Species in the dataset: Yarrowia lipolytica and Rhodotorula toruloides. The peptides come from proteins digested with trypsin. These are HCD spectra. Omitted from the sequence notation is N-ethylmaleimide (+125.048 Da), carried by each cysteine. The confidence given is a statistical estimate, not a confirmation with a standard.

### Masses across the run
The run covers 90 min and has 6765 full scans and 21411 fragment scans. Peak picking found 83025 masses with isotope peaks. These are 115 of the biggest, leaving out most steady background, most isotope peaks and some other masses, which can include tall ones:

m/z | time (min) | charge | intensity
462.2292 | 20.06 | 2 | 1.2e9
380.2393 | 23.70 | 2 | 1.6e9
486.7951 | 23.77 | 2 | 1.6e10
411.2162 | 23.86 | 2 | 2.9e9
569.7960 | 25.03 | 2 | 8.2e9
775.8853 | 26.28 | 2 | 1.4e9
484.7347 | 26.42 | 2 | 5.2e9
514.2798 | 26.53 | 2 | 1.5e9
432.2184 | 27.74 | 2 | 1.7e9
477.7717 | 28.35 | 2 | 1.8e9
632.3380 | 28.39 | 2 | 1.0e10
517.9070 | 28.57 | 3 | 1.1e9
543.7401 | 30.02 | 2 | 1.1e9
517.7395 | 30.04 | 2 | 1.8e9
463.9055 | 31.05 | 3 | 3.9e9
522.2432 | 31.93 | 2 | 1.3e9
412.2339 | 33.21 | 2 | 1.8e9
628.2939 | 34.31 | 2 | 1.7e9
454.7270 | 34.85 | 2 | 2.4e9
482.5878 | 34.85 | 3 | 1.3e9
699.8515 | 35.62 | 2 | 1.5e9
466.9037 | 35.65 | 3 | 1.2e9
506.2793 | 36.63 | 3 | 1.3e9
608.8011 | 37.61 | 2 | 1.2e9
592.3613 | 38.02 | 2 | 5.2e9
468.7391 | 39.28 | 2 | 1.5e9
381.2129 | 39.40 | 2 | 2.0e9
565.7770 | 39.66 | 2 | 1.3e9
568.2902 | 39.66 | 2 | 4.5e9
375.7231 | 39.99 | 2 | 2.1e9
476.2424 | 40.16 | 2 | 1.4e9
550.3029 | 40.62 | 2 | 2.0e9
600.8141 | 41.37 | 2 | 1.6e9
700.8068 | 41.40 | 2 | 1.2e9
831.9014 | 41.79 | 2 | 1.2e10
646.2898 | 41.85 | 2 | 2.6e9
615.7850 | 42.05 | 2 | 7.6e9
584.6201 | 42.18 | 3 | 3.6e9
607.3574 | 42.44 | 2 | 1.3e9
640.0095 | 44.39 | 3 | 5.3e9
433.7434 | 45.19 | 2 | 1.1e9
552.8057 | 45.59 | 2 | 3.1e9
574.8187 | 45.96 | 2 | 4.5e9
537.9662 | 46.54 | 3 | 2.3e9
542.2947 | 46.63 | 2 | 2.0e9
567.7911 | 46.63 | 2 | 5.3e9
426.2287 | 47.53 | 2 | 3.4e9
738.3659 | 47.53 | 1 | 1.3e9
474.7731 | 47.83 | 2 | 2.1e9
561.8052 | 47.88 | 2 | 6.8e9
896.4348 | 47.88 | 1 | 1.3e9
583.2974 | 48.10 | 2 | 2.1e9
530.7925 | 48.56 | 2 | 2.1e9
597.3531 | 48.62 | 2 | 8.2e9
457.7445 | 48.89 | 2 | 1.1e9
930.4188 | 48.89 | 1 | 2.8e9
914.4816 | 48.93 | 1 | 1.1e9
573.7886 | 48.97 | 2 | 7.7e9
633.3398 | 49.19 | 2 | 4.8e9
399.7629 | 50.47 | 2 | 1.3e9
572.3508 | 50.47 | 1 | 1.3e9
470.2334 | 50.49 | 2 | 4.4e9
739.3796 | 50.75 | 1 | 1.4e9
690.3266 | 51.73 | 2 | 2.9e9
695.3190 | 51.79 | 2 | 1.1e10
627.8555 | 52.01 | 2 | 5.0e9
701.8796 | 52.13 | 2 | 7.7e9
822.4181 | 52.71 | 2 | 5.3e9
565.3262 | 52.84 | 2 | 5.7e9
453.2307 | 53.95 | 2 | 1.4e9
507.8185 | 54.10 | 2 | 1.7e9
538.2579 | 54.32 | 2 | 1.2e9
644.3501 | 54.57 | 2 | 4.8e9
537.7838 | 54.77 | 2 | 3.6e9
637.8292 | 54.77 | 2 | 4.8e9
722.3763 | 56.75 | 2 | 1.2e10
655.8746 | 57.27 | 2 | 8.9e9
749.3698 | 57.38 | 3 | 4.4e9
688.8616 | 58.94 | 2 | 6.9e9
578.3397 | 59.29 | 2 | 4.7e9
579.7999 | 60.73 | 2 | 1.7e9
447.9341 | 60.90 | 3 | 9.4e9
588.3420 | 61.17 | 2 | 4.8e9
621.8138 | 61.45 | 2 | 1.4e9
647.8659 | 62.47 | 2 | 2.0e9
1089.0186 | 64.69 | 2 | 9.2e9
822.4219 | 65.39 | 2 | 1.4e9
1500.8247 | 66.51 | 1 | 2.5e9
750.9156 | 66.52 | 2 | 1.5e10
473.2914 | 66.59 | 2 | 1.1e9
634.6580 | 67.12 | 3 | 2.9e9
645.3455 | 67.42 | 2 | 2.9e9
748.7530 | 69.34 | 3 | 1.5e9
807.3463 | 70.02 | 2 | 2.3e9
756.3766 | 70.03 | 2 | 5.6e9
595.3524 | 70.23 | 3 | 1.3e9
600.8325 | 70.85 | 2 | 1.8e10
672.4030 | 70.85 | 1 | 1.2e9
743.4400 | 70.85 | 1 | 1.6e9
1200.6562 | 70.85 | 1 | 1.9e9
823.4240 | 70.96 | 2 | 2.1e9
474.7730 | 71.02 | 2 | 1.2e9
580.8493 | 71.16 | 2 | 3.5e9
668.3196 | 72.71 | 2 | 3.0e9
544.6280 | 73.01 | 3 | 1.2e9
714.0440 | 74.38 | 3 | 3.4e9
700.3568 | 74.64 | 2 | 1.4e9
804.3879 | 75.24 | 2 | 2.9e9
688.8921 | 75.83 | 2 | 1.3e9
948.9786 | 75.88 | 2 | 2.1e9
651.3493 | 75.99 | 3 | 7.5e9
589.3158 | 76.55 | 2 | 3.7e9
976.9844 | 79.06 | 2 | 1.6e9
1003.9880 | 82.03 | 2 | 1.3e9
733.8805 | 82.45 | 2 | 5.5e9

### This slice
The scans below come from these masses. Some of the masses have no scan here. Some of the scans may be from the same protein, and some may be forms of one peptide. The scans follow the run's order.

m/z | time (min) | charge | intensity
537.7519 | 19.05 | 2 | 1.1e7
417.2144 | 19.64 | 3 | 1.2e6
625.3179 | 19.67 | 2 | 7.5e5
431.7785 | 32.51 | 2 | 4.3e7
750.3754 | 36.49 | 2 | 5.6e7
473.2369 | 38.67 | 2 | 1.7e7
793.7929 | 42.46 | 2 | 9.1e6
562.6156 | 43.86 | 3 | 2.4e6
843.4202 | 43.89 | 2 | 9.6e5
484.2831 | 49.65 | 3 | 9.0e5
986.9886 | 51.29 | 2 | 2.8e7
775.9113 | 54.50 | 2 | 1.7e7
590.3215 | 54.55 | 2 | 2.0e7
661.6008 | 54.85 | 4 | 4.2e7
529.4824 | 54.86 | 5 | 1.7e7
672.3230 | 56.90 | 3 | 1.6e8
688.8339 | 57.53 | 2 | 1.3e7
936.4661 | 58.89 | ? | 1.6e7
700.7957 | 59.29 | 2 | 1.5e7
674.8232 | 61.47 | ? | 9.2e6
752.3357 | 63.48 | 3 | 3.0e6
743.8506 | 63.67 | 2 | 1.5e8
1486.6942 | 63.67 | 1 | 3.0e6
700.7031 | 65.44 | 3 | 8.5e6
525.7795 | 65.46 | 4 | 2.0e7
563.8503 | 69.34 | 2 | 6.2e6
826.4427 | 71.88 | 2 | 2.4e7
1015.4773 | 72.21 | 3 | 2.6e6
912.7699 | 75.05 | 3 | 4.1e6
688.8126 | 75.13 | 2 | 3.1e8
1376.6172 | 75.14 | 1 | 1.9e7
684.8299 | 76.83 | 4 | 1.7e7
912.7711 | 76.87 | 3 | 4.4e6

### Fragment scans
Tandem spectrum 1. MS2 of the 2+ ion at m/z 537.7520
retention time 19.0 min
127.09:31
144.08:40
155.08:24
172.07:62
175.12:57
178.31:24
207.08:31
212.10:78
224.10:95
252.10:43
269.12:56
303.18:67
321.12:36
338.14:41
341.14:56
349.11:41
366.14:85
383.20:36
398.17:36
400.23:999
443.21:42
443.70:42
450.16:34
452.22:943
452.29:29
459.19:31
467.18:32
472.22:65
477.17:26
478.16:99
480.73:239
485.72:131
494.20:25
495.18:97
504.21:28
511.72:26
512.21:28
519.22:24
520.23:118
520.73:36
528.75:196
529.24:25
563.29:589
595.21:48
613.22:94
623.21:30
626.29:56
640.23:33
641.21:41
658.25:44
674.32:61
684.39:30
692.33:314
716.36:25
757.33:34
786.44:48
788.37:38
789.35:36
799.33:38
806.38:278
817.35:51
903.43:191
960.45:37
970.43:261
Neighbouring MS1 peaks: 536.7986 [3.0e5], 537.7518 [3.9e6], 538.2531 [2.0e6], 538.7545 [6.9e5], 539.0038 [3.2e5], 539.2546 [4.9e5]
Proposed peptide: NGPNEYPGAR
Confidence in the match: 99%
Source protein: DNA-directed RNA polymerase subunit (FGENESH: predicted gene_6.88, A0A0K3CFM9)
Peak labels:
127.09: int(GP-CO)
144.08: a2+
155.08: int(GP)
172.07: b2+
175.12: y1+
212.10: int(PN)
252.10: b3-NH3+
269.12: b3+
303.18: y3+
341.14: int(PNE)
366.14: b4-NH3+
383.20: y4-NH3+
398.17: int(GPNE)
400.23: y4+
443.21: y8-H2O++
443.70: y8-NH3++
452.22: y8++
472.22: y9-NH3++
480.73: y9++
494.20: b5-H2O+
495.18: b5-NH3+
504.21: int(PNEY)
512.21: b5+
528.75: precursor-H2O++
529.24: precursor-NH3++
563.29: y5+
658.25: b6-NH3+
674.32: y6-H2O+
692.33: y6+
788.37: y7-H2O+
789.35: y7-NH3+
806.38: y7+
903.43: y8+
960.45: y9+

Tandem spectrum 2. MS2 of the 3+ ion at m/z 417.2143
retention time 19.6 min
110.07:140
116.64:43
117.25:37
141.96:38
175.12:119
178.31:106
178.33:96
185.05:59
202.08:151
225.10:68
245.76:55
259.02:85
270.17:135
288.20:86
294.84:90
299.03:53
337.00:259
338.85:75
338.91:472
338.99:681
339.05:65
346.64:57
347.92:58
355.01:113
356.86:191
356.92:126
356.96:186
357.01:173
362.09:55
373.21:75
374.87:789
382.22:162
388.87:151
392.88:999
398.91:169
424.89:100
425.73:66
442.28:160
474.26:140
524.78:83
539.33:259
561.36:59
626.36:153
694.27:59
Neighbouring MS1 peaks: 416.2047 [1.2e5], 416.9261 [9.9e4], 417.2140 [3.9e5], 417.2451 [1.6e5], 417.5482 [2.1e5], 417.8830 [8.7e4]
Proposed peptide: SNTPSHSPPLGR
Confidence in the match: 99%
Source protein: Kinase (FGENESH: predicted gene_11.63, A0A0K3CR77)
Peak labels:
110.07: imm H
175.12: y1+
185.05: b2-NH3+
202.08: b2+
270.17: y5++
373.21: y7-H2O++
382.22: y7++
425.73: y8++
442.28: y4+
474.26: y9++
524.78: y10++
539.33: y5+
626.36: y6+

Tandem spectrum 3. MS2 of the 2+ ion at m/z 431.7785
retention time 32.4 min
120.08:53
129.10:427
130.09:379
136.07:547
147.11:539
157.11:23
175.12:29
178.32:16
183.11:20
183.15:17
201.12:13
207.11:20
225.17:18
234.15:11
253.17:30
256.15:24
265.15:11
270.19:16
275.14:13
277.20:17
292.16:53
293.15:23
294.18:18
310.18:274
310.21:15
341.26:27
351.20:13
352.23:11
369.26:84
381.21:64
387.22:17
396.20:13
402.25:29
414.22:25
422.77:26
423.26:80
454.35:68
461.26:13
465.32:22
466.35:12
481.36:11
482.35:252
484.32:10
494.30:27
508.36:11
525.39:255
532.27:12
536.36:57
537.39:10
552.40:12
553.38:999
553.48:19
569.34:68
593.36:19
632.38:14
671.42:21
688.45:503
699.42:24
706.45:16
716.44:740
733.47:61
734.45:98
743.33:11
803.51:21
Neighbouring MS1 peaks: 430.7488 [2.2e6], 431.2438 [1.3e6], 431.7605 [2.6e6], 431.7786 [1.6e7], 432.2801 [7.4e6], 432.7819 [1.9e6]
Proposed peptide: RIVLAYK
Confidence in the match: 99%
Source protein: NAD-specific glutamate dehydrogenase (FGENESH: predicted gene_11.148, A0A0K3CRL7)
Peak labels:
129.10: y1-H2O+
130.09: y1-NH3+
136.07: imm Y
147.11: y1+
253.17: b2-NH3+
270.19: b2+
277.20: b5++
292.16: y2-H2O+
293.15: y2-NH3+
310.18: y2+
341.26: a3+
352.23: b3-NH3+
369.26: b3+
381.21: y3+
422.77: precursor-H2O++
423.26: precursor-NH3++
454.35: a4+
465.32: b4-NH3+
482.35: b4+
494.30: y4+
525.39: a5+
536.36: b5-NH3+
553.38: b5+
593.36: y5+
688.45: a6+
699.42: b6-NH3+
706.45: y6+
716.44: b6+

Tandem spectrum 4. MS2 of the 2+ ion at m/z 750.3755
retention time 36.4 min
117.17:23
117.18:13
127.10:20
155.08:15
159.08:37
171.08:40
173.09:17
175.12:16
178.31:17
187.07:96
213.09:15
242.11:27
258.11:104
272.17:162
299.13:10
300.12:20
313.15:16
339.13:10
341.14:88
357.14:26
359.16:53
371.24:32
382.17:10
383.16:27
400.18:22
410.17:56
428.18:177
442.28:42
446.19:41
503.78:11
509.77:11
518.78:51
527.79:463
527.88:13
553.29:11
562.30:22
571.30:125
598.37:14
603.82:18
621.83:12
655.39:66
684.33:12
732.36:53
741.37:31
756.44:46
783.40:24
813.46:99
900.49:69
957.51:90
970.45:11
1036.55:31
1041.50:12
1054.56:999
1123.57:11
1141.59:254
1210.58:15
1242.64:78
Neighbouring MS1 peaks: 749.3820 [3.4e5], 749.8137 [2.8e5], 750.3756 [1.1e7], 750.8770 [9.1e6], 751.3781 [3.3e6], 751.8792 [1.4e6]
Proposed peptide: DAATSPGSGTGGVAVPR
Confidence in the match: 99%
Source protein: FGENESH: predicted gene_4.100 protein (FGENESH: predicted gene_4.100, A0A0K3CC39)
Peak labels:
155.08: int(PG)
159.08: a2+
173.09: int(AT)
175.12: y1+
187.07: b2+
242.11: int(SPG)
258.11: b3+
272.17: y2+
299.13: int(PGSG)
341.14: b4-H2O+
359.16: b4+
371.24: y3+
400.18: int(PGSGT)
428.18: b5-H2O+
442.28: y4+
446.19: b5+
518.78: y12-H2O++
527.79: y12++
562.30: y13-H2O++
571.30: y13++
598.37: y6+
621.83: y14++
655.39: y7+
741.37: precursor-H2O++
756.44: y8+
813.46: y9+
900.49: y10+
957.51: y11+
1036.55: y12-H2O+
1054.56: y12+
1141.59: y13+
1242.64: y14+

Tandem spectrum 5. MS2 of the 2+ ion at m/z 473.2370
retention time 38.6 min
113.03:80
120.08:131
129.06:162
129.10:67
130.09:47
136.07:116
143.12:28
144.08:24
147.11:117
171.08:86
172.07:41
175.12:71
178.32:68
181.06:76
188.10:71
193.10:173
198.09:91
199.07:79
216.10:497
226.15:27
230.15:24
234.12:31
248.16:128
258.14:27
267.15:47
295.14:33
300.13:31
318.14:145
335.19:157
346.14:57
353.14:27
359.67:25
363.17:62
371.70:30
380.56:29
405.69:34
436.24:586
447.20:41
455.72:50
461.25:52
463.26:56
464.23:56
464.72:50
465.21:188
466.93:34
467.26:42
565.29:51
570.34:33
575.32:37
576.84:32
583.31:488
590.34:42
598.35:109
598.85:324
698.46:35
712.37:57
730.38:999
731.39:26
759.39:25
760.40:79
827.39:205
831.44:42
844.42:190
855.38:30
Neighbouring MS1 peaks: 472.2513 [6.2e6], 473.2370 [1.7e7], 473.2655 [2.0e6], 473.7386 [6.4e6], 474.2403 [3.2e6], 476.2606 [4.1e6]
Proposed peptide: TNFFTSTK
Confidence in the match: 99%
Source protein: NAD-specific glutamate dehydrogenase (FGENESH: predicted gene_11.148, A0A0K3CRL7)
Peak labels:
120.08: imm F
129.10: y1-H2O+
130.09: y1-NH3+
147.11: y1+
188.10: a2+
198.09: b2-H2O+
199.07: b2-NH3+
216.10: b2+
230.15: y2-H2O+
248.16: y2+
335.19: y3+
346.14: b3-NH3+
363.17: b3+
436.24: y4+
464.23: precursor-H2O++
464.72: precursor-NH3++
565.29: y5-H2O+
583.31: y5+
730.38: y6+
827.39: y7-NH3+
844.42: y7+

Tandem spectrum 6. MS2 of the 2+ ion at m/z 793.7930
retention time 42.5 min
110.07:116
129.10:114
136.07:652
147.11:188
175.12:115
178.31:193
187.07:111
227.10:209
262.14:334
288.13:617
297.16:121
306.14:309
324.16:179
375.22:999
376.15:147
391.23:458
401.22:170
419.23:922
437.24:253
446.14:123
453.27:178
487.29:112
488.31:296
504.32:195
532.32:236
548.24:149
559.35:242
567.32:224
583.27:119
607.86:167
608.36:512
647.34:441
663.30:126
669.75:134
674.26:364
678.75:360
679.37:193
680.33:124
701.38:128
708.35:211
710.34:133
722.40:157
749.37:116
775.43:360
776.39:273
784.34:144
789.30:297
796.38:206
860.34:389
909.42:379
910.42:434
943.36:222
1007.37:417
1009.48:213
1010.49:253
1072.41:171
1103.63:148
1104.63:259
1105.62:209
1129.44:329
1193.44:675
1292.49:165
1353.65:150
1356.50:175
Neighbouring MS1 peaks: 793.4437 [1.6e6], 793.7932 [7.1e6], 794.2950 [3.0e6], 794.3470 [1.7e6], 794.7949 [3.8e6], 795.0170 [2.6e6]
Proposed peptide: ETYGEM[Oxidation]ADCCAK
Confidence in the match: 99%
Source protein: Albumin (ALB, P02768, Homo sapiens), a common contaminant
Peak labels:
136.07: imm Y
147.11: y1+
376.15: b3-H2O+
669.75: y10-H2O++
674.26: y4+
678.75: y10++
789.30: y5+
860.34: y6+
943.36: y7-CH4SO+
1007.37: y7+
1072.41: y8-CH4SO+
1129.44: y9-CH4SO+
1193.44: y9+
1292.49: y10-CH4SO+
1356.50: y10+

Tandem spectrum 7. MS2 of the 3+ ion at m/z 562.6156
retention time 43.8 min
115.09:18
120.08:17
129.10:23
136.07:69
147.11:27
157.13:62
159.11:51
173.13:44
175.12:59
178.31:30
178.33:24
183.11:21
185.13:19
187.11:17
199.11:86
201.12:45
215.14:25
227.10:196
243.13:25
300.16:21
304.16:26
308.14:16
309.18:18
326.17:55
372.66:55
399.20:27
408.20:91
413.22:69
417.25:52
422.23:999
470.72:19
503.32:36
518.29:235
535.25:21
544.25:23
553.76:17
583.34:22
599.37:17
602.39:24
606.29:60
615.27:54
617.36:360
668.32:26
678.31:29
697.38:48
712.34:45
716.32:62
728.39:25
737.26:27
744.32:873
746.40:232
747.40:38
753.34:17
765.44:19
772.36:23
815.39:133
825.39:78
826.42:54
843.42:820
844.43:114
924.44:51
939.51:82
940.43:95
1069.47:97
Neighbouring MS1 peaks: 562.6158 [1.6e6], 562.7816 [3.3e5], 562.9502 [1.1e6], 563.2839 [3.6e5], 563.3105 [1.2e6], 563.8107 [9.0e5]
Proposed peptide: AEREEEVPEVTLER
Confidence in the match: 99%
Source protein: Kinase (FGENESH: predicted gene_11.63, A0A0K3CR77)
Peak labels:
173.13: int(VT-CO)
175.12: y1+
183.11: int(VT-H2O)
199.11: int(PE-CO)
201.12: int(VT)
215.14: int(TL)
227.10: int(PE)
243.13: int(LE)
304.16: y2+
308.14: b5++
309.18: y5++
326.17: int(EVP)
372.66: b6++
413.22: y7-H2O++
417.25: y3+
422.23: y7++
470.72: b8++
518.29: y4+
535.25: b9++
615.27: b5+
617.36: y5+
716.32: a6+
728.39: y6-H2O+
744.32: b6+
746.40: y6+
826.42: y7-NH3+
843.42: precursor++
940.43: b8+
1069.47: b9+

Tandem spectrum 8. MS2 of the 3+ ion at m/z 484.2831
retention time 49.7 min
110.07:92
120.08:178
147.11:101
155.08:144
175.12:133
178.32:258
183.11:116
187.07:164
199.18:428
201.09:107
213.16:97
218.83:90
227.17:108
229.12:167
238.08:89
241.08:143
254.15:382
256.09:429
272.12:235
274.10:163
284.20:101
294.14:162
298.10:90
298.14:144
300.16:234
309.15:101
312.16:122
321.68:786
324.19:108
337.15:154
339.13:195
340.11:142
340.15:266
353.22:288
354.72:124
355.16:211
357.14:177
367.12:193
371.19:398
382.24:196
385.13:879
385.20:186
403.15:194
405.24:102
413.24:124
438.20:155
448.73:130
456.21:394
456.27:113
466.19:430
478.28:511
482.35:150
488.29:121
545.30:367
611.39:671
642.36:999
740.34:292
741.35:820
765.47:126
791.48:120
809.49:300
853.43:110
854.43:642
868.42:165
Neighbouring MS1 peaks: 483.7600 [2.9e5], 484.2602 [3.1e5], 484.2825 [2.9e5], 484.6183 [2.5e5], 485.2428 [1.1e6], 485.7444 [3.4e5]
Proposed peptide: LRVLEPTPGEALR
Confidence in the match: 95%
Source protein: Mei4-dependent protein 6 (AAT19DRAFT_12021, A0A2T0AF33)
Peak labels:
175.12: y1+
321.68: y6++
354.72: b6++
355.16: int(PGEA)
371.19: int(GEAL)
405.24: b7++
478.28: precursor-H2O+++
482.35: b4+
488.29: y4+
545.30: y5+
611.39: b5+
642.36: y6+
791.48: b7-H2O+
809.49: b7+

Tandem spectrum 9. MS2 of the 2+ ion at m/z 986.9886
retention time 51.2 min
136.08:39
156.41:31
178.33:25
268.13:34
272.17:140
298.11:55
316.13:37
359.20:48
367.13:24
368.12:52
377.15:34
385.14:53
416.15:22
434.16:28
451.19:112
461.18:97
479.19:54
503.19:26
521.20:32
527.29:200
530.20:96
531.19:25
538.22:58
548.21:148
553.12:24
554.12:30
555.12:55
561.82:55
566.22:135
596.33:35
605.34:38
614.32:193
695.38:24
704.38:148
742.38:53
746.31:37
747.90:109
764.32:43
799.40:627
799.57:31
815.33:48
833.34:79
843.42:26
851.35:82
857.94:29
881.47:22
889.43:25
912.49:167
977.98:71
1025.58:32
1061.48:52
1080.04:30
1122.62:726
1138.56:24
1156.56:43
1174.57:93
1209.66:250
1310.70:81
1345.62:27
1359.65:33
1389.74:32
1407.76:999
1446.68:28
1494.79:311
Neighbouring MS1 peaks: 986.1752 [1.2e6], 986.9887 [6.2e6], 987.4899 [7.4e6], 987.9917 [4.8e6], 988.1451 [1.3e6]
Proposed peptide: SGGGGYSPTSPLIGQSPASPR
Confidence in the match: 99%
Source protein: DNA-directed RNA polymerase subunit (FGENESH: predicted gene_6.88, A0A0K3CFM9)
Peak labels:
136.08: imm Y
272.17: y2+
298.11: b5-H2O+
316.13: b5+
359.20: y3+
451.19: a6+
461.18: b6-H2O+
479.19: b6+
527.29: y5+
538.22: a7+
548.21: b7-H2O+
561.82: y11++
566.22: b7+
605.34: y12++
614.32: y6+
695.38: y14-H2O++
704.38: y14++
742.38: y7+
746.31: b9-H2O+
747.90: y15++
764.32: b9+
799.40: y8+
833.34: b10-H2O+
851.35: b10+
857.94: y17++
912.49: y9+
977.98: precursor-H2O++
1025.58: y10+
1061.48: b12+
1122.62: y11+
1156.56: b13-H2O+
1174.57: b13+
1209.66: y12+
1310.70: y13+
1359.65: b15+
1389.74: y14-H2O+
1407.76: y14+
1446.68: b16+
1494.79: y15+

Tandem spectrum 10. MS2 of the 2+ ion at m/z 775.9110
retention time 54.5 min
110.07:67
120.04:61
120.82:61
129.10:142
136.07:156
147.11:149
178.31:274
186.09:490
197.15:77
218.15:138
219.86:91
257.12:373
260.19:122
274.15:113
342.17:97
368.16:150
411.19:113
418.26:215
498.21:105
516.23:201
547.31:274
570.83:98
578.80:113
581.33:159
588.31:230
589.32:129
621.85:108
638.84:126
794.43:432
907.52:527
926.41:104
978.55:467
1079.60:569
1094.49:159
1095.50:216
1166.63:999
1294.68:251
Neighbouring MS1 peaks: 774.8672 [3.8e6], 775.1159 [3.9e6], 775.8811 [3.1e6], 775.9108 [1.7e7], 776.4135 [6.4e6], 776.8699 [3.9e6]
Proposed peptide: ANAQSTAINVYSIAK
Confidence in the match: 99%
Source protein: Putative chloride channel protein k (FGENESH: predicted gene_7.152, A0A0K3CL26)
Peak labels:
129.10: y1-H2O+
136.07: imm Y
147.11: y1+
186.09: b2+
218.15: y2+
257.12: b3+
368.16: b4-NH3+
418.26: y4+
638.84: y12-H2O++
794.43: y7+
907.52: y8+
978.55: y9+
1079.60: y10+
1166.63: y11+
1294.68: y12+

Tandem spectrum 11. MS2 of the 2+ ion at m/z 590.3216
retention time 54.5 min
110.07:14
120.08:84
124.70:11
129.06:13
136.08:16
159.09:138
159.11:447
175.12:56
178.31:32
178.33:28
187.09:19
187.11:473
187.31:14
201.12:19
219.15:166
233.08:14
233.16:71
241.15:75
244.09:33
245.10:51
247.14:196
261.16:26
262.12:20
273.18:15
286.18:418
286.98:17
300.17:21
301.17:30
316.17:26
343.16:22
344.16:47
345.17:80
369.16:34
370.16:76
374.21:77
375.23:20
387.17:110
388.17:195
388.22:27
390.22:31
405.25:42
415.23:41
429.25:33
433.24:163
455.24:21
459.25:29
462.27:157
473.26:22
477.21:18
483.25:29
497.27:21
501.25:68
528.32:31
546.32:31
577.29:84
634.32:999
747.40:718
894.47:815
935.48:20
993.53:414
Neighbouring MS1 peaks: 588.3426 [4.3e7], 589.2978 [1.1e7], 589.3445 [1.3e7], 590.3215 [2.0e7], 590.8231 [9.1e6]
Proposed peptide: SVVFIGDSTVR
Confidence in the match: 99%
Source protein: FGENESH: predicted gene_4.100 protein (FGENESH: predicted gene_4.100, A0A0K3CC39)
Peak labels:
120.08: imm F
159.11: a2+
175.12: y1+
187.11: b2+
201.12: int(TV)
219.15: int(VF-CO)
233.16: int(FI-CO)
247.14: int(VF)
261.16: int(FI)
286.18: b3+
374.21: y7++
375.23: y3+
405.25: a4+
415.23: b4-H2O+
433.24: b4+
462.27: y4+
497.27: y9++
528.32: b5-H2O+
546.32: b5+
577.29: y5+
634.32: y6+
747.40: y7+
894.47: y8+
993.53: y9+

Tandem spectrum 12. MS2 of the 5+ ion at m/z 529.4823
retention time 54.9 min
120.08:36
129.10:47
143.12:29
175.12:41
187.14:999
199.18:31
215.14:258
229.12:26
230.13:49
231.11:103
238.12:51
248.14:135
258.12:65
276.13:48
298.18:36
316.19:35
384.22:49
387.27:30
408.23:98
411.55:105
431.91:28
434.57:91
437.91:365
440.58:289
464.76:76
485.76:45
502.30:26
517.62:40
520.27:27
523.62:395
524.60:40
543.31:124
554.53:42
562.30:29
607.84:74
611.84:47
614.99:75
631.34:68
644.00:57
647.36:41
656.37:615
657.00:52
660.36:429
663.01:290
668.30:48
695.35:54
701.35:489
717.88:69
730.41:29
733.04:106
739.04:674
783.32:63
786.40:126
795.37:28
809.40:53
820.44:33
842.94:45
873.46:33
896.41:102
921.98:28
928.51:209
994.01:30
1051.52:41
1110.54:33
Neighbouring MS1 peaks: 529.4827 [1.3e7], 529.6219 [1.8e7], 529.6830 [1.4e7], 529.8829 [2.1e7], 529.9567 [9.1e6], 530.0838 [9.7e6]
Proposed peptide: TITIIDGSGTLHDPHGINREELVR
Confidence in the match: 99%
Source protein: NAD-specific glutamate dehydrogenase (FGENESH: predicted gene_11.148, A0A0K3CRL7)
Peak labels:
175.12: y1+
187.14: a2+
215.14: b2+
229.12: int(ID)
298.18: b3-H2O+
316.19: b3+
387.27: y3+
408.23: y10+++
440.58: y11+++
524.60: y13+++
543.31: y9++
562.30: y14+++
611.84: y10++
644.00: y17+++
660.36: y11++
663.01: y18+++
701.35: y19+++
717.88: y12++
739.04: y20+++
786.40: y13++
842.94: y14++
921.98: b18++
994.01: y18++
1051.52: y19++
Another precursor seems to contribute: QFPSAKPTVEDLVR (3+, m/z 529.62): b2+ 276.13, y4+ 502.30, y5+ 631.34, y6+ 730.41, y8+ 928.51

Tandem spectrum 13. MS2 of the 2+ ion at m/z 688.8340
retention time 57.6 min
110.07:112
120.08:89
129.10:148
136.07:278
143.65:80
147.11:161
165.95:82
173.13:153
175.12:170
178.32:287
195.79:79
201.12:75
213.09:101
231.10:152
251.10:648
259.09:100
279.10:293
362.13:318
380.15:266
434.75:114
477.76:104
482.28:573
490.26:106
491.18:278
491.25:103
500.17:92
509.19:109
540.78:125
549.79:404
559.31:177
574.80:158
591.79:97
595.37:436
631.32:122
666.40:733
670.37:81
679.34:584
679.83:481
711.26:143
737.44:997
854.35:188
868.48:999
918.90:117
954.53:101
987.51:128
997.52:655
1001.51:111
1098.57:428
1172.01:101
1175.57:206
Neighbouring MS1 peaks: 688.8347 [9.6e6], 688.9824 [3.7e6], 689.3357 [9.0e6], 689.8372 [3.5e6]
Proposed peptide: DYTEMAALGHLR
Confidence in the match: 99%
Source protein: Uncharacterized conserved protein (DUF2305)-domain containing protein (AAT19DRAFT_14308, A0A2T0ABD0)
Peak labels:
110.07: imm H
136.07: imm Y
175.12: y1+
213.09: int(TE-H2O)
231.10: int(TE)
251.10: a2+
279.10: b2+
362.13: b3-H2O+
380.15: b3+
434.75: y8++
482.28: y4+
490.26: y9-H2O++
491.18: b4-H2O+
509.19: b4+
540.78: y10-H2O++
549.79: y10++
595.37: y5+
631.32: y11++
666.40: y6+
679.83: precursor-H2O++
711.26: b6+
737.44: y7+
868.48: y8+
997.52: y9+
1098.57: y10+

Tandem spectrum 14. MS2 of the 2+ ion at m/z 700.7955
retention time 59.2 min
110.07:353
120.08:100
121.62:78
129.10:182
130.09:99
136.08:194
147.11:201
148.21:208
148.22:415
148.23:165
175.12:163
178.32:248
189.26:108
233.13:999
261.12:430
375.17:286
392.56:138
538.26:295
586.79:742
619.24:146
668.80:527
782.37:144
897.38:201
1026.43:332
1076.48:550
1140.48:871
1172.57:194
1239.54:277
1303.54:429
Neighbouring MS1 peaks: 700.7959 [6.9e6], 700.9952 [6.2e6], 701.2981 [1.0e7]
Proposed peptide: PYNEDFM[Oxidation]LCK
Confidence in the match: 99%
Source protein: NADH-ubiquinone oxidoreductase (AAT19DRAFT_15947, A0A061AH69)
Peak labels:
120.08: imm F
129.10: y1-H2O+
130.09: y1-NH3+
136.08: imm Y
147.11: y1+
233.13: a2+
261.12: b2+
375.17: b3+
619.24: b5+
668.80: precursor-CH4SO++
782.37: y5+
897.38: y6+
1026.43: b8+
1076.48: y8-CH4SO+
1140.48: y8+
1239.54: y9-CH4SO+
1303.54: y9+

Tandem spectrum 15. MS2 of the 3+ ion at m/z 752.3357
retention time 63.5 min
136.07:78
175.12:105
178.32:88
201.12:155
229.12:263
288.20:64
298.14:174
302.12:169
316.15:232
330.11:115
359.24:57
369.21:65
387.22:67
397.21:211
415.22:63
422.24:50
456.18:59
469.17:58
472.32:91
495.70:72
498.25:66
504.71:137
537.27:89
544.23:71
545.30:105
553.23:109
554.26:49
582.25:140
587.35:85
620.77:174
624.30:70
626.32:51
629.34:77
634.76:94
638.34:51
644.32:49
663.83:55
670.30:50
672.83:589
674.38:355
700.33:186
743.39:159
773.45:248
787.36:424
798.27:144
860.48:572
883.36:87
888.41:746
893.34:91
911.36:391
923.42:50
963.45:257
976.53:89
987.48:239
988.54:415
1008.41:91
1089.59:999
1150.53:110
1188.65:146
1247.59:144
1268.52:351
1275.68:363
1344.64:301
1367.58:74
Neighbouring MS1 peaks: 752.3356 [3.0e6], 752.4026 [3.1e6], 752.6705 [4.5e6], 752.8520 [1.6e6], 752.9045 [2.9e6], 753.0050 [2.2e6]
Proposed peptide: TCSEN[Deamidated]HLPPYVTSYDQFK
Confidence in the match: 95%
Source protein: Putative peroxiredoxin (Rt10032_c04g1930, A0A511KC12)
Peak labels:
136.07: imm Y
201.12: int(VT)
302.12: a2+
330.11: b2+
422.24: y3+
456.18: b7++
469.17: int(SEN[Deamidated]H)
495.70: b8-H2O++
504.71: b8++
537.27: y4+
544.23: b9-H2O++
553.23: b9++
624.30: y10++
634.76: b10++
663.83: y11-H2O++
672.83: y11++
700.33: y5+
787.36: y6+
798.27: b6+
883.36: a7+
888.41: y7+
893.34: b7-H2O+
911.36: b7+
963.45: y16++
987.48: y8+
1008.41: b8+
1150.53: y9+
1247.59: y10+
1268.52: b10+
1344.64: y11+
1367.58: b11+

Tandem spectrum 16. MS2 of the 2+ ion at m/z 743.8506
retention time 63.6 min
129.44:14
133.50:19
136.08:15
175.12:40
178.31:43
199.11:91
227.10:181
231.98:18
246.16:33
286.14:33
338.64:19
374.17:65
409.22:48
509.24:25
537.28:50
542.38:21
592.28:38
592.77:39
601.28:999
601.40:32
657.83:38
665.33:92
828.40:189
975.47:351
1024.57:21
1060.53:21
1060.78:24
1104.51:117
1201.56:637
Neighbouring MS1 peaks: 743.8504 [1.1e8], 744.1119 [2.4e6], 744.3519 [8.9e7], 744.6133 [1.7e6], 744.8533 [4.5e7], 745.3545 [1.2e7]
Proposed peptide: DGLPEFYQQYAR
Confidence in the match: 99%
Source protein: NAD-specific glutamate dehydrogenase (FGENESH: predicted gene_11.148, A0A0K3CRL7)
Peak labels:
136.08: imm Y
175.12: y1+
199.11: int(PE-CO)
227.10: int(PE)
246.16: y2+
286.14: b3+
374.17: int(PEF)
409.22: y3+
537.28: y4+
592.28: y9-H2O++
592.77: y9-NH3++
601.28: y9++
657.83: y10++
665.33: y5+
828.40: y6+
975.47: y7+
1104.51: y8+
1201.56: y9+

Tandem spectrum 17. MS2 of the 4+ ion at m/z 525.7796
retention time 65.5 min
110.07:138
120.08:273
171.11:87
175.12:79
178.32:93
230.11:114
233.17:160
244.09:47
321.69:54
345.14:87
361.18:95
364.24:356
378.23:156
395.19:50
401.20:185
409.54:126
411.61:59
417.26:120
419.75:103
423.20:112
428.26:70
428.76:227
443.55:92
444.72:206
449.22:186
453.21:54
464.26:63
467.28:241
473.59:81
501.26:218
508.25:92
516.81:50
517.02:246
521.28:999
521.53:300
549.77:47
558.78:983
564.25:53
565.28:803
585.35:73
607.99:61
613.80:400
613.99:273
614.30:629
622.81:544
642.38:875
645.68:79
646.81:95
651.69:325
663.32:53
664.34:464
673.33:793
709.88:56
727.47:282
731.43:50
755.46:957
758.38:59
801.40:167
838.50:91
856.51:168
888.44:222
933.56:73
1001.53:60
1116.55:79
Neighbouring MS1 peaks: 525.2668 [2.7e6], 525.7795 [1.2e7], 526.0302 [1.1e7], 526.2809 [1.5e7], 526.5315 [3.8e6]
Proposed peptide: FLRPAGLTQDLSHVGFGER
Confidence in the match: 99%
Source protein: Putative peroxiredoxin (Rt10032_c04g1930, A0A511KC12)
Peak labels:
110.07: imm H
120.08: imm F
171.11: int(GL)
175.12: y1+
230.11: int(TQ)
233.17: a2+
244.09: int(QD)
321.69: b6++
345.14: int(TQD)
361.18: y3+
378.23: b7++
401.20: y7++
417.26: b3+
419.75: b8-H2O++
428.76: b8++
444.72: y8++
449.22: y12+++
453.21: int(DLSH)
501.26: y9++
508.25: y4+
521.28: precursor-H2O++++
521.53: precursor-NH3++++
549.77: y10-H2O++
558.78: y10++
565.28: y5+
585.35: b5+
613.80: y11-H2O++
613.99: y17+++
614.30: y11-NH3++
622.81: y11++
642.38: b6+
651.69: y18+++
664.34: y6+
673.33: y12++
709.88: b13-H2O++
727.47: a7+
755.46: b7+
758.38: y14++
801.40: y7+
838.50: b8-H2O+
856.51: b8+
888.44: y8+
1001.53: y9+
1116.55: y10+

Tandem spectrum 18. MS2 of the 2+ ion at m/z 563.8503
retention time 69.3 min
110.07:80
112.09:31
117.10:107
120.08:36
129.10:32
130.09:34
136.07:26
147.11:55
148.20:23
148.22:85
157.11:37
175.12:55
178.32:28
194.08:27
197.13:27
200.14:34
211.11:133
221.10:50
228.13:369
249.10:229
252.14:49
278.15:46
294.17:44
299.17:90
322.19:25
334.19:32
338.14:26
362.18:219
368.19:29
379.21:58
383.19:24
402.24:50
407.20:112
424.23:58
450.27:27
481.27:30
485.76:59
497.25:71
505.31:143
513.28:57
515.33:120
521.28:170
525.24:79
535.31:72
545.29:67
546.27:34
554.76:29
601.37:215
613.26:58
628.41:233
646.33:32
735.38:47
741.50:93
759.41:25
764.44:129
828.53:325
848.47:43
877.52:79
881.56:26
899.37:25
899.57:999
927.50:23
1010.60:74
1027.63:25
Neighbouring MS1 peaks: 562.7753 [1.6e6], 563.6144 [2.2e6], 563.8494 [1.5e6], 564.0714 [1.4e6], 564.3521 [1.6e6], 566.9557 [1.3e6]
Proposed peptide: VQASILLNLR
Confidence in the match: 99%
Source protein: FGENESH: predicted gene_4.100 protein (FGENESH: predicted gene_4.100, A0A0K3CC39)
Peak labels:
112.09: imm R-NH3
157.11: y1-H2O+
175.12: y1+
200.14: a2+
211.11: b2-NH3+
228.13: b2+
299.17: b3+
368.19: b4-H2O+
402.24: y3+
481.27: b5-H2O+
505.31: y9-H2O++
515.33: y4+
628.41: y5+
741.50: y6+
828.53: y7+
881.56: y8-H2O+
899.57: y8+
1010.60: y9-NH3+
1027.63: y9+

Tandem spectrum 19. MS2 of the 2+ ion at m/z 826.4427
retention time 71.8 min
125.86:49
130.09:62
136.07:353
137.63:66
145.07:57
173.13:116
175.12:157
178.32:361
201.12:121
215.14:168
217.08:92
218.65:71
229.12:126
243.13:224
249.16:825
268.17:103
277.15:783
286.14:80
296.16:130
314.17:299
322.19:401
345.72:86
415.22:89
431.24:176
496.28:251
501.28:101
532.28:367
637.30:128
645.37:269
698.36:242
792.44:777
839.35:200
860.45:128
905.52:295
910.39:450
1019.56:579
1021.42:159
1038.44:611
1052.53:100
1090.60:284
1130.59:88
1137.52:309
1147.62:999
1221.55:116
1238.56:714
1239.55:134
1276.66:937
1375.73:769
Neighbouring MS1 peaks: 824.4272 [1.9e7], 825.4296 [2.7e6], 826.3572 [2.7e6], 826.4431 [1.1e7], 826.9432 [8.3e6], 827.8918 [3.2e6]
Proposed peptide: YIVEGANLFITQGAR
Confidence in the match: 99%
Source protein: NAD-specific glutamate dehydrogenase (FGENESH: predicted gene_11.148, A0A0K3CRL7)
Peak labels:
136.07: imm Y
175.12: y1+
201.12: int(VE-CO)
215.14: int(IT)
229.12: int(VE)
249.16: a2+
277.15: b2+
286.14: int(VEG)
431.24: y4+
532.28: y5+
645.37: y6+
792.44: y7+
860.45: b8+
905.52: y8+
1019.56: y9+
1090.60: y10+
1130.59: y11-NH3+
1147.62: y11+
1276.66: y12+
1375.73: y13+
Another precursor seems to contribute: ELAVTVQASDEADFR (2+, m/z 825.90): b2+ 243.13, b3+ 314.17, y2+ 322.19, y7+ 839.35, y8+ 910.39, y9+ 1038.44, y10+ 1137.52, y11+ 1238.56

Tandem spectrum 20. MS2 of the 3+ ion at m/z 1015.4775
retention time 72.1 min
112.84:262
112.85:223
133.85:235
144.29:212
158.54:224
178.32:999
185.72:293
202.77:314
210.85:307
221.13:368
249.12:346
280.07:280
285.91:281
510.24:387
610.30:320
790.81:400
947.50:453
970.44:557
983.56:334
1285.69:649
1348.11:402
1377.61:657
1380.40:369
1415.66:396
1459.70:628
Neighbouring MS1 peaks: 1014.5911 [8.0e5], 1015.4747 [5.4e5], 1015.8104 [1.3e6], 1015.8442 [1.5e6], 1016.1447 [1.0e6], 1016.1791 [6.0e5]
Proposed peptide: unidentified

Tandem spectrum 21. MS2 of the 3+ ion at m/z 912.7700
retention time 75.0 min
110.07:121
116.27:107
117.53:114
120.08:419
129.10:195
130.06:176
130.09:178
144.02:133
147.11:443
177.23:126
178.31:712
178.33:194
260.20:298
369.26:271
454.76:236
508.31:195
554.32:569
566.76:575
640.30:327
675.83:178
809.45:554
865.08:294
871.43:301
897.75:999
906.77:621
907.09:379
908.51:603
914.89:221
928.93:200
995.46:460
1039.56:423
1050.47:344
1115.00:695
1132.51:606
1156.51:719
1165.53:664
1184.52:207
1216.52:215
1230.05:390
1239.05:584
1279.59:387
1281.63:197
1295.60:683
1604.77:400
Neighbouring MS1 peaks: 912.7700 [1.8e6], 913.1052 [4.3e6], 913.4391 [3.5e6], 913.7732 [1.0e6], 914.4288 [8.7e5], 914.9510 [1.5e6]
Proposed peptide: LVRPEVDVM[Oxidation]CTAFHDNEETFLK selected as M+2
Confidence in the match: 90%
Source protein: Albumin (ALB, P02768, Homo sapiens), a common contaminant
Peak labels:
110.07: imm H
120.08: imm F
129.10: y1-H2O+
130.09: y1-NH3+
147.11: y1+
260.20: y2+
369.26: b3+
454.76: b8++
508.31: y4+
566.76: y9++
640.30: y10++
675.83: y11++
809.45: b7+
908.51: b8+
995.46: y8+
1132.51: y9+
1279.59: y10+

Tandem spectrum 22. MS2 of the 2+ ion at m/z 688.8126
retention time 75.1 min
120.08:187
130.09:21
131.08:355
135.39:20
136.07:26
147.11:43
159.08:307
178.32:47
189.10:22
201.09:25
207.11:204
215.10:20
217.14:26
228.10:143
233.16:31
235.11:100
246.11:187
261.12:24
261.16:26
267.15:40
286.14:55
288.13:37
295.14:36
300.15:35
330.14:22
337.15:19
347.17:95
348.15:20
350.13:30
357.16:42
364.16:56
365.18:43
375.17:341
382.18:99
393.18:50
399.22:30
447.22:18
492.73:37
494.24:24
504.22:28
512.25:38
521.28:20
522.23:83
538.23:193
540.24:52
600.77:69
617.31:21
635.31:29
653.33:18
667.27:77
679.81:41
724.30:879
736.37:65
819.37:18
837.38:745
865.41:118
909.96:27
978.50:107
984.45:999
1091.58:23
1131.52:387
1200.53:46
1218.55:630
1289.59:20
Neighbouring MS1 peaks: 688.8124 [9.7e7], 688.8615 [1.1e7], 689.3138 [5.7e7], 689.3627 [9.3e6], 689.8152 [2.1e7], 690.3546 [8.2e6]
Proposed peptide: SASFFLGEYCK
Confidence in the match: 99%
Source protein: NADH-ubiquinone oxidoreductase (AAT19DRAFT_15947, A0A061AH69)
Peak labels:
120.08: imm F
130.09: y1-NH3+
131.08: a2+
136.07: imm Y
147.11: y1+
159.08: b2+
207.11: int(SF-CO)
228.10: b3-H2O+
233.16: int(FL-CO)
235.11: int(SF)
246.11: b3+
261.16: int(FL)
267.15: int(FF-CO)
295.14: int(FF)
300.15: int(LGE)
350.13: int(GEY)
357.16: y2-H2O+
364.16: int(SFF-H2O)
365.18: a4+
375.17: y2+
382.18: int(SFF)
393.18: b4+
447.22: int(FLGE)
492.73: y7++
512.25: a5+
522.23: b5-H2O+
538.23: y3+
540.24: b5+
600.77: y9-H2O++
635.31: b6-H2O+
653.33: b6+
667.27: y4+
679.81: precursor-H2O++
724.30: y5+
819.37: y6-H2O+
837.38: y6+
984.45: y7+
1131.52: y8+
1200.53: y9-H2O+
1218.55: y9+
1289.59: y10+

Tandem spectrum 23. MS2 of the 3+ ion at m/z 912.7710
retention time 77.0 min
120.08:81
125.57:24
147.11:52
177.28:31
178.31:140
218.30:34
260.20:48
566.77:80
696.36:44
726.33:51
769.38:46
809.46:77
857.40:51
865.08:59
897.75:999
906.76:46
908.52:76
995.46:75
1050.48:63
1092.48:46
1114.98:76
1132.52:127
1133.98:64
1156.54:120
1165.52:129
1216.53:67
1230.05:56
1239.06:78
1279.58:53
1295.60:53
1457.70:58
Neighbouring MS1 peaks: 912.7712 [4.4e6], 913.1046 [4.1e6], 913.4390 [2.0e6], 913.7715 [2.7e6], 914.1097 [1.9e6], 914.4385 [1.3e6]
Proposed peptide: LVRPEVDVM[Oxidation]CTAFHDNEETFLK selected as M+2
Confidence in the match: 90%
Source protein: Albumin (ALB, P02768, Homo sapiens), a common contaminant
Peak labels:
120.08: imm F
147.11: y1+
260.20: y2+
566.77: y9++
726.33: y12++
809.46: b7+
908.52: b8+
995.46: y8+
1132.52: y9+
1279.58: y10+

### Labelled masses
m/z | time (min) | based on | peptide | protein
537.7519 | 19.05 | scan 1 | NGPNEYPGAR | DNA-directed RNA polymerase subunit (A0A0K3CFM9)
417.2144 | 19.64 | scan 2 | SNTPSHSPPLGR | Kinase (A0A0K3CR77)
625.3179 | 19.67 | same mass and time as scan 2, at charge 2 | SNTPSHSPPLGR | Kinase (A0A0K3CR77)
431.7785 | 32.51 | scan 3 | RIVLAYK | NAD-specific glutamate dehydrogenase (A0A0K3CRL7)
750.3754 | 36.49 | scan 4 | DAATSPGSGTGGVAVPR | FGENESH: predicted gene_4.100 protein (A0A0K3CC39)
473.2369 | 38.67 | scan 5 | TNFFTSTK | NAD-specific glutamate dehydrogenase (A0A0K3CRL7)
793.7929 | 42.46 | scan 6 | ETYGEM[Oxidation]ADCCAK | ALB of Homo sapiens, a contaminant
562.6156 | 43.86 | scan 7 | AEREEEVPEVTLER | Kinase (A0A0K3CR77)
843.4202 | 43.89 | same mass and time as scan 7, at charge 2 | AEREEEVPEVTLER | Kinase (A0A0K3CR77)
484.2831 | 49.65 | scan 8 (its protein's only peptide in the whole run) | LRVLEPTPGEALR | Mei4-dependent protein 6 (A0A2T0AF33) (rests on one peptide)
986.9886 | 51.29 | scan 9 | SGGGGYSPTSPLIGQSPASPR | DNA-directed RNA polymerase subunit (A0A0K3CFM9)
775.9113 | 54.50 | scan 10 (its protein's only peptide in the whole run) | ANAQSTAINVYSIAK | Putative chloride channel protein k (A0A0K3CL26) (rests on one peptide)
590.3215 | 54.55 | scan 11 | SVVFIGDSTVR | FGENESH: predicted gene_4.100 protein (A0A0K3CC39)
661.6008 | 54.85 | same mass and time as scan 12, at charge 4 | TITIIDGSGTLHDPHGINREELVR | NAD-specific glutamate dehydrogenase (A0A0K3CRL7)
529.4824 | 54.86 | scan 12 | TITIIDGSGTLHDPHGINREELVR | NAD-specific glutamate dehydrogenase (A0A0K3CRL7)
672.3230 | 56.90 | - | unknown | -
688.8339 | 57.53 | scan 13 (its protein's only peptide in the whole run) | DYTEMAALGHLR | Uncharacterized conserved protein (DUF2305)-domain containing protein (A0A2T0ABD0) (rests on one peptide)
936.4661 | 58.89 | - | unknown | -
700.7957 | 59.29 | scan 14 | PYNEDFM[Oxidation]LCK | NADH-ubiquinone oxidoreductase (A0A061AH69)
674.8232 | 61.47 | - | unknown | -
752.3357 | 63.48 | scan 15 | TCSEN[Deamidated]HLPPYVTSYDQFK | Putative peroxiredoxin (A0A511KC12)
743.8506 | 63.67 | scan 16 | DGLPEFYQQYAR | NAD-specific glutamate dehydrogenase (A0A0K3CRL7)
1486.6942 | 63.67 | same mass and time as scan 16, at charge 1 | DGLPEFYQQYAR | NAD-specific glutamate dehydrogenase (A0A0K3CRL7)
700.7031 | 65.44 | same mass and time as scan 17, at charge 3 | FLRPAGLTQDLSHVGFGER | Putative peroxiredoxin (A0A511KC12)
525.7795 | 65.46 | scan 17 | FLRPAGLTQDLSHVGFGER | Putative peroxiredoxin (A0A511KC12)
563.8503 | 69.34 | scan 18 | VQASILLNLR | FGENESH: predicted gene_4.100 protein (A0A0K3CC39)
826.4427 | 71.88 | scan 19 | YIVEGANLFITQGAR | NAD-specific glutamate dehydrogenase (A0A0K3CRL7)
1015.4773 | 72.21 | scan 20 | unknown | -
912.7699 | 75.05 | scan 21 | LVRPEVDVM[Oxidation]CTAFHDNEETFLK selected as M+2 | ALB of Homo sapiens, a contaminant
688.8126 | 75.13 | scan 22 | SASFFLGEYCK | NADH-ubiquinone oxidoreductase (A0A061AH69)
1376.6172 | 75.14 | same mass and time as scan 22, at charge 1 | SASFFLGEYCK | NADH-ubiquinone oxidoreductase (A0A061AH69)
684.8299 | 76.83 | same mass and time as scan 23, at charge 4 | LVRPEVDVM[Oxidation]CTAFHDNEETFLK selected as M+2 | ALB of Homo sapiens, a contaminant
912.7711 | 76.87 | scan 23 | LVRPEVDVM[Oxidation]CTAFHDNEETFLK selected as M+2 | ALB of Homo sapiens, a contaminant

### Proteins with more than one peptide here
- Scans 1 and 9: 2 peptides of DNA-directed RNA polymerase subunit (FGENESH: predicted gene_6.88, A0A0K3CFM9). These scans cover residues 407-416 and 1607-1627 of its 1766 residues.
- Scans 2 and 7: 2 peptides of Kinase (FGENESH: predicted gene_11.63, A0A0K3CR77). These scans cover residues 394-405 and 687-700 of its 1455 residues.
- Scans 3, 5, 12, 16 and 19: 5 peptides of NAD-specific glutamate dehydrogenase (FGENESH: predicted gene_11.148, A0A0K3CRL7). These scans cover residues 270-276, 495-502, 735-758, 844-858 and 907-918 of its 1043 residues.
- Scans 4, 11 and 18: 3 peptides of FGENESH: predicted gene_4.100 protein (FGENESH: predicted gene_4.100, A0A0K3CC39). These scans cover residues 90-100, 247-263 and 289-298 of its 1130 residues.
- Scans 6, 21 and 23: 2 peptides of Albumin (ALB, P02768, Homo sapiens), a common contaminant. These scans cover residues 106-117 and 139-160 of its 609 residues.
- Scans 14 and 22: 2 peptides of NADH-ubiquinone oxidoreductase (AAT19DRAFT_15947, A0A061AH69). These scans cover residues 39-59 of its 155 residues.
- Scans 15 and 17: 2 peptides of Putative peroxiredoxin (Rt10032_c04g1930, A0A511KC12). These scans cover residues 420-437 and 478-496 of its 532 residues.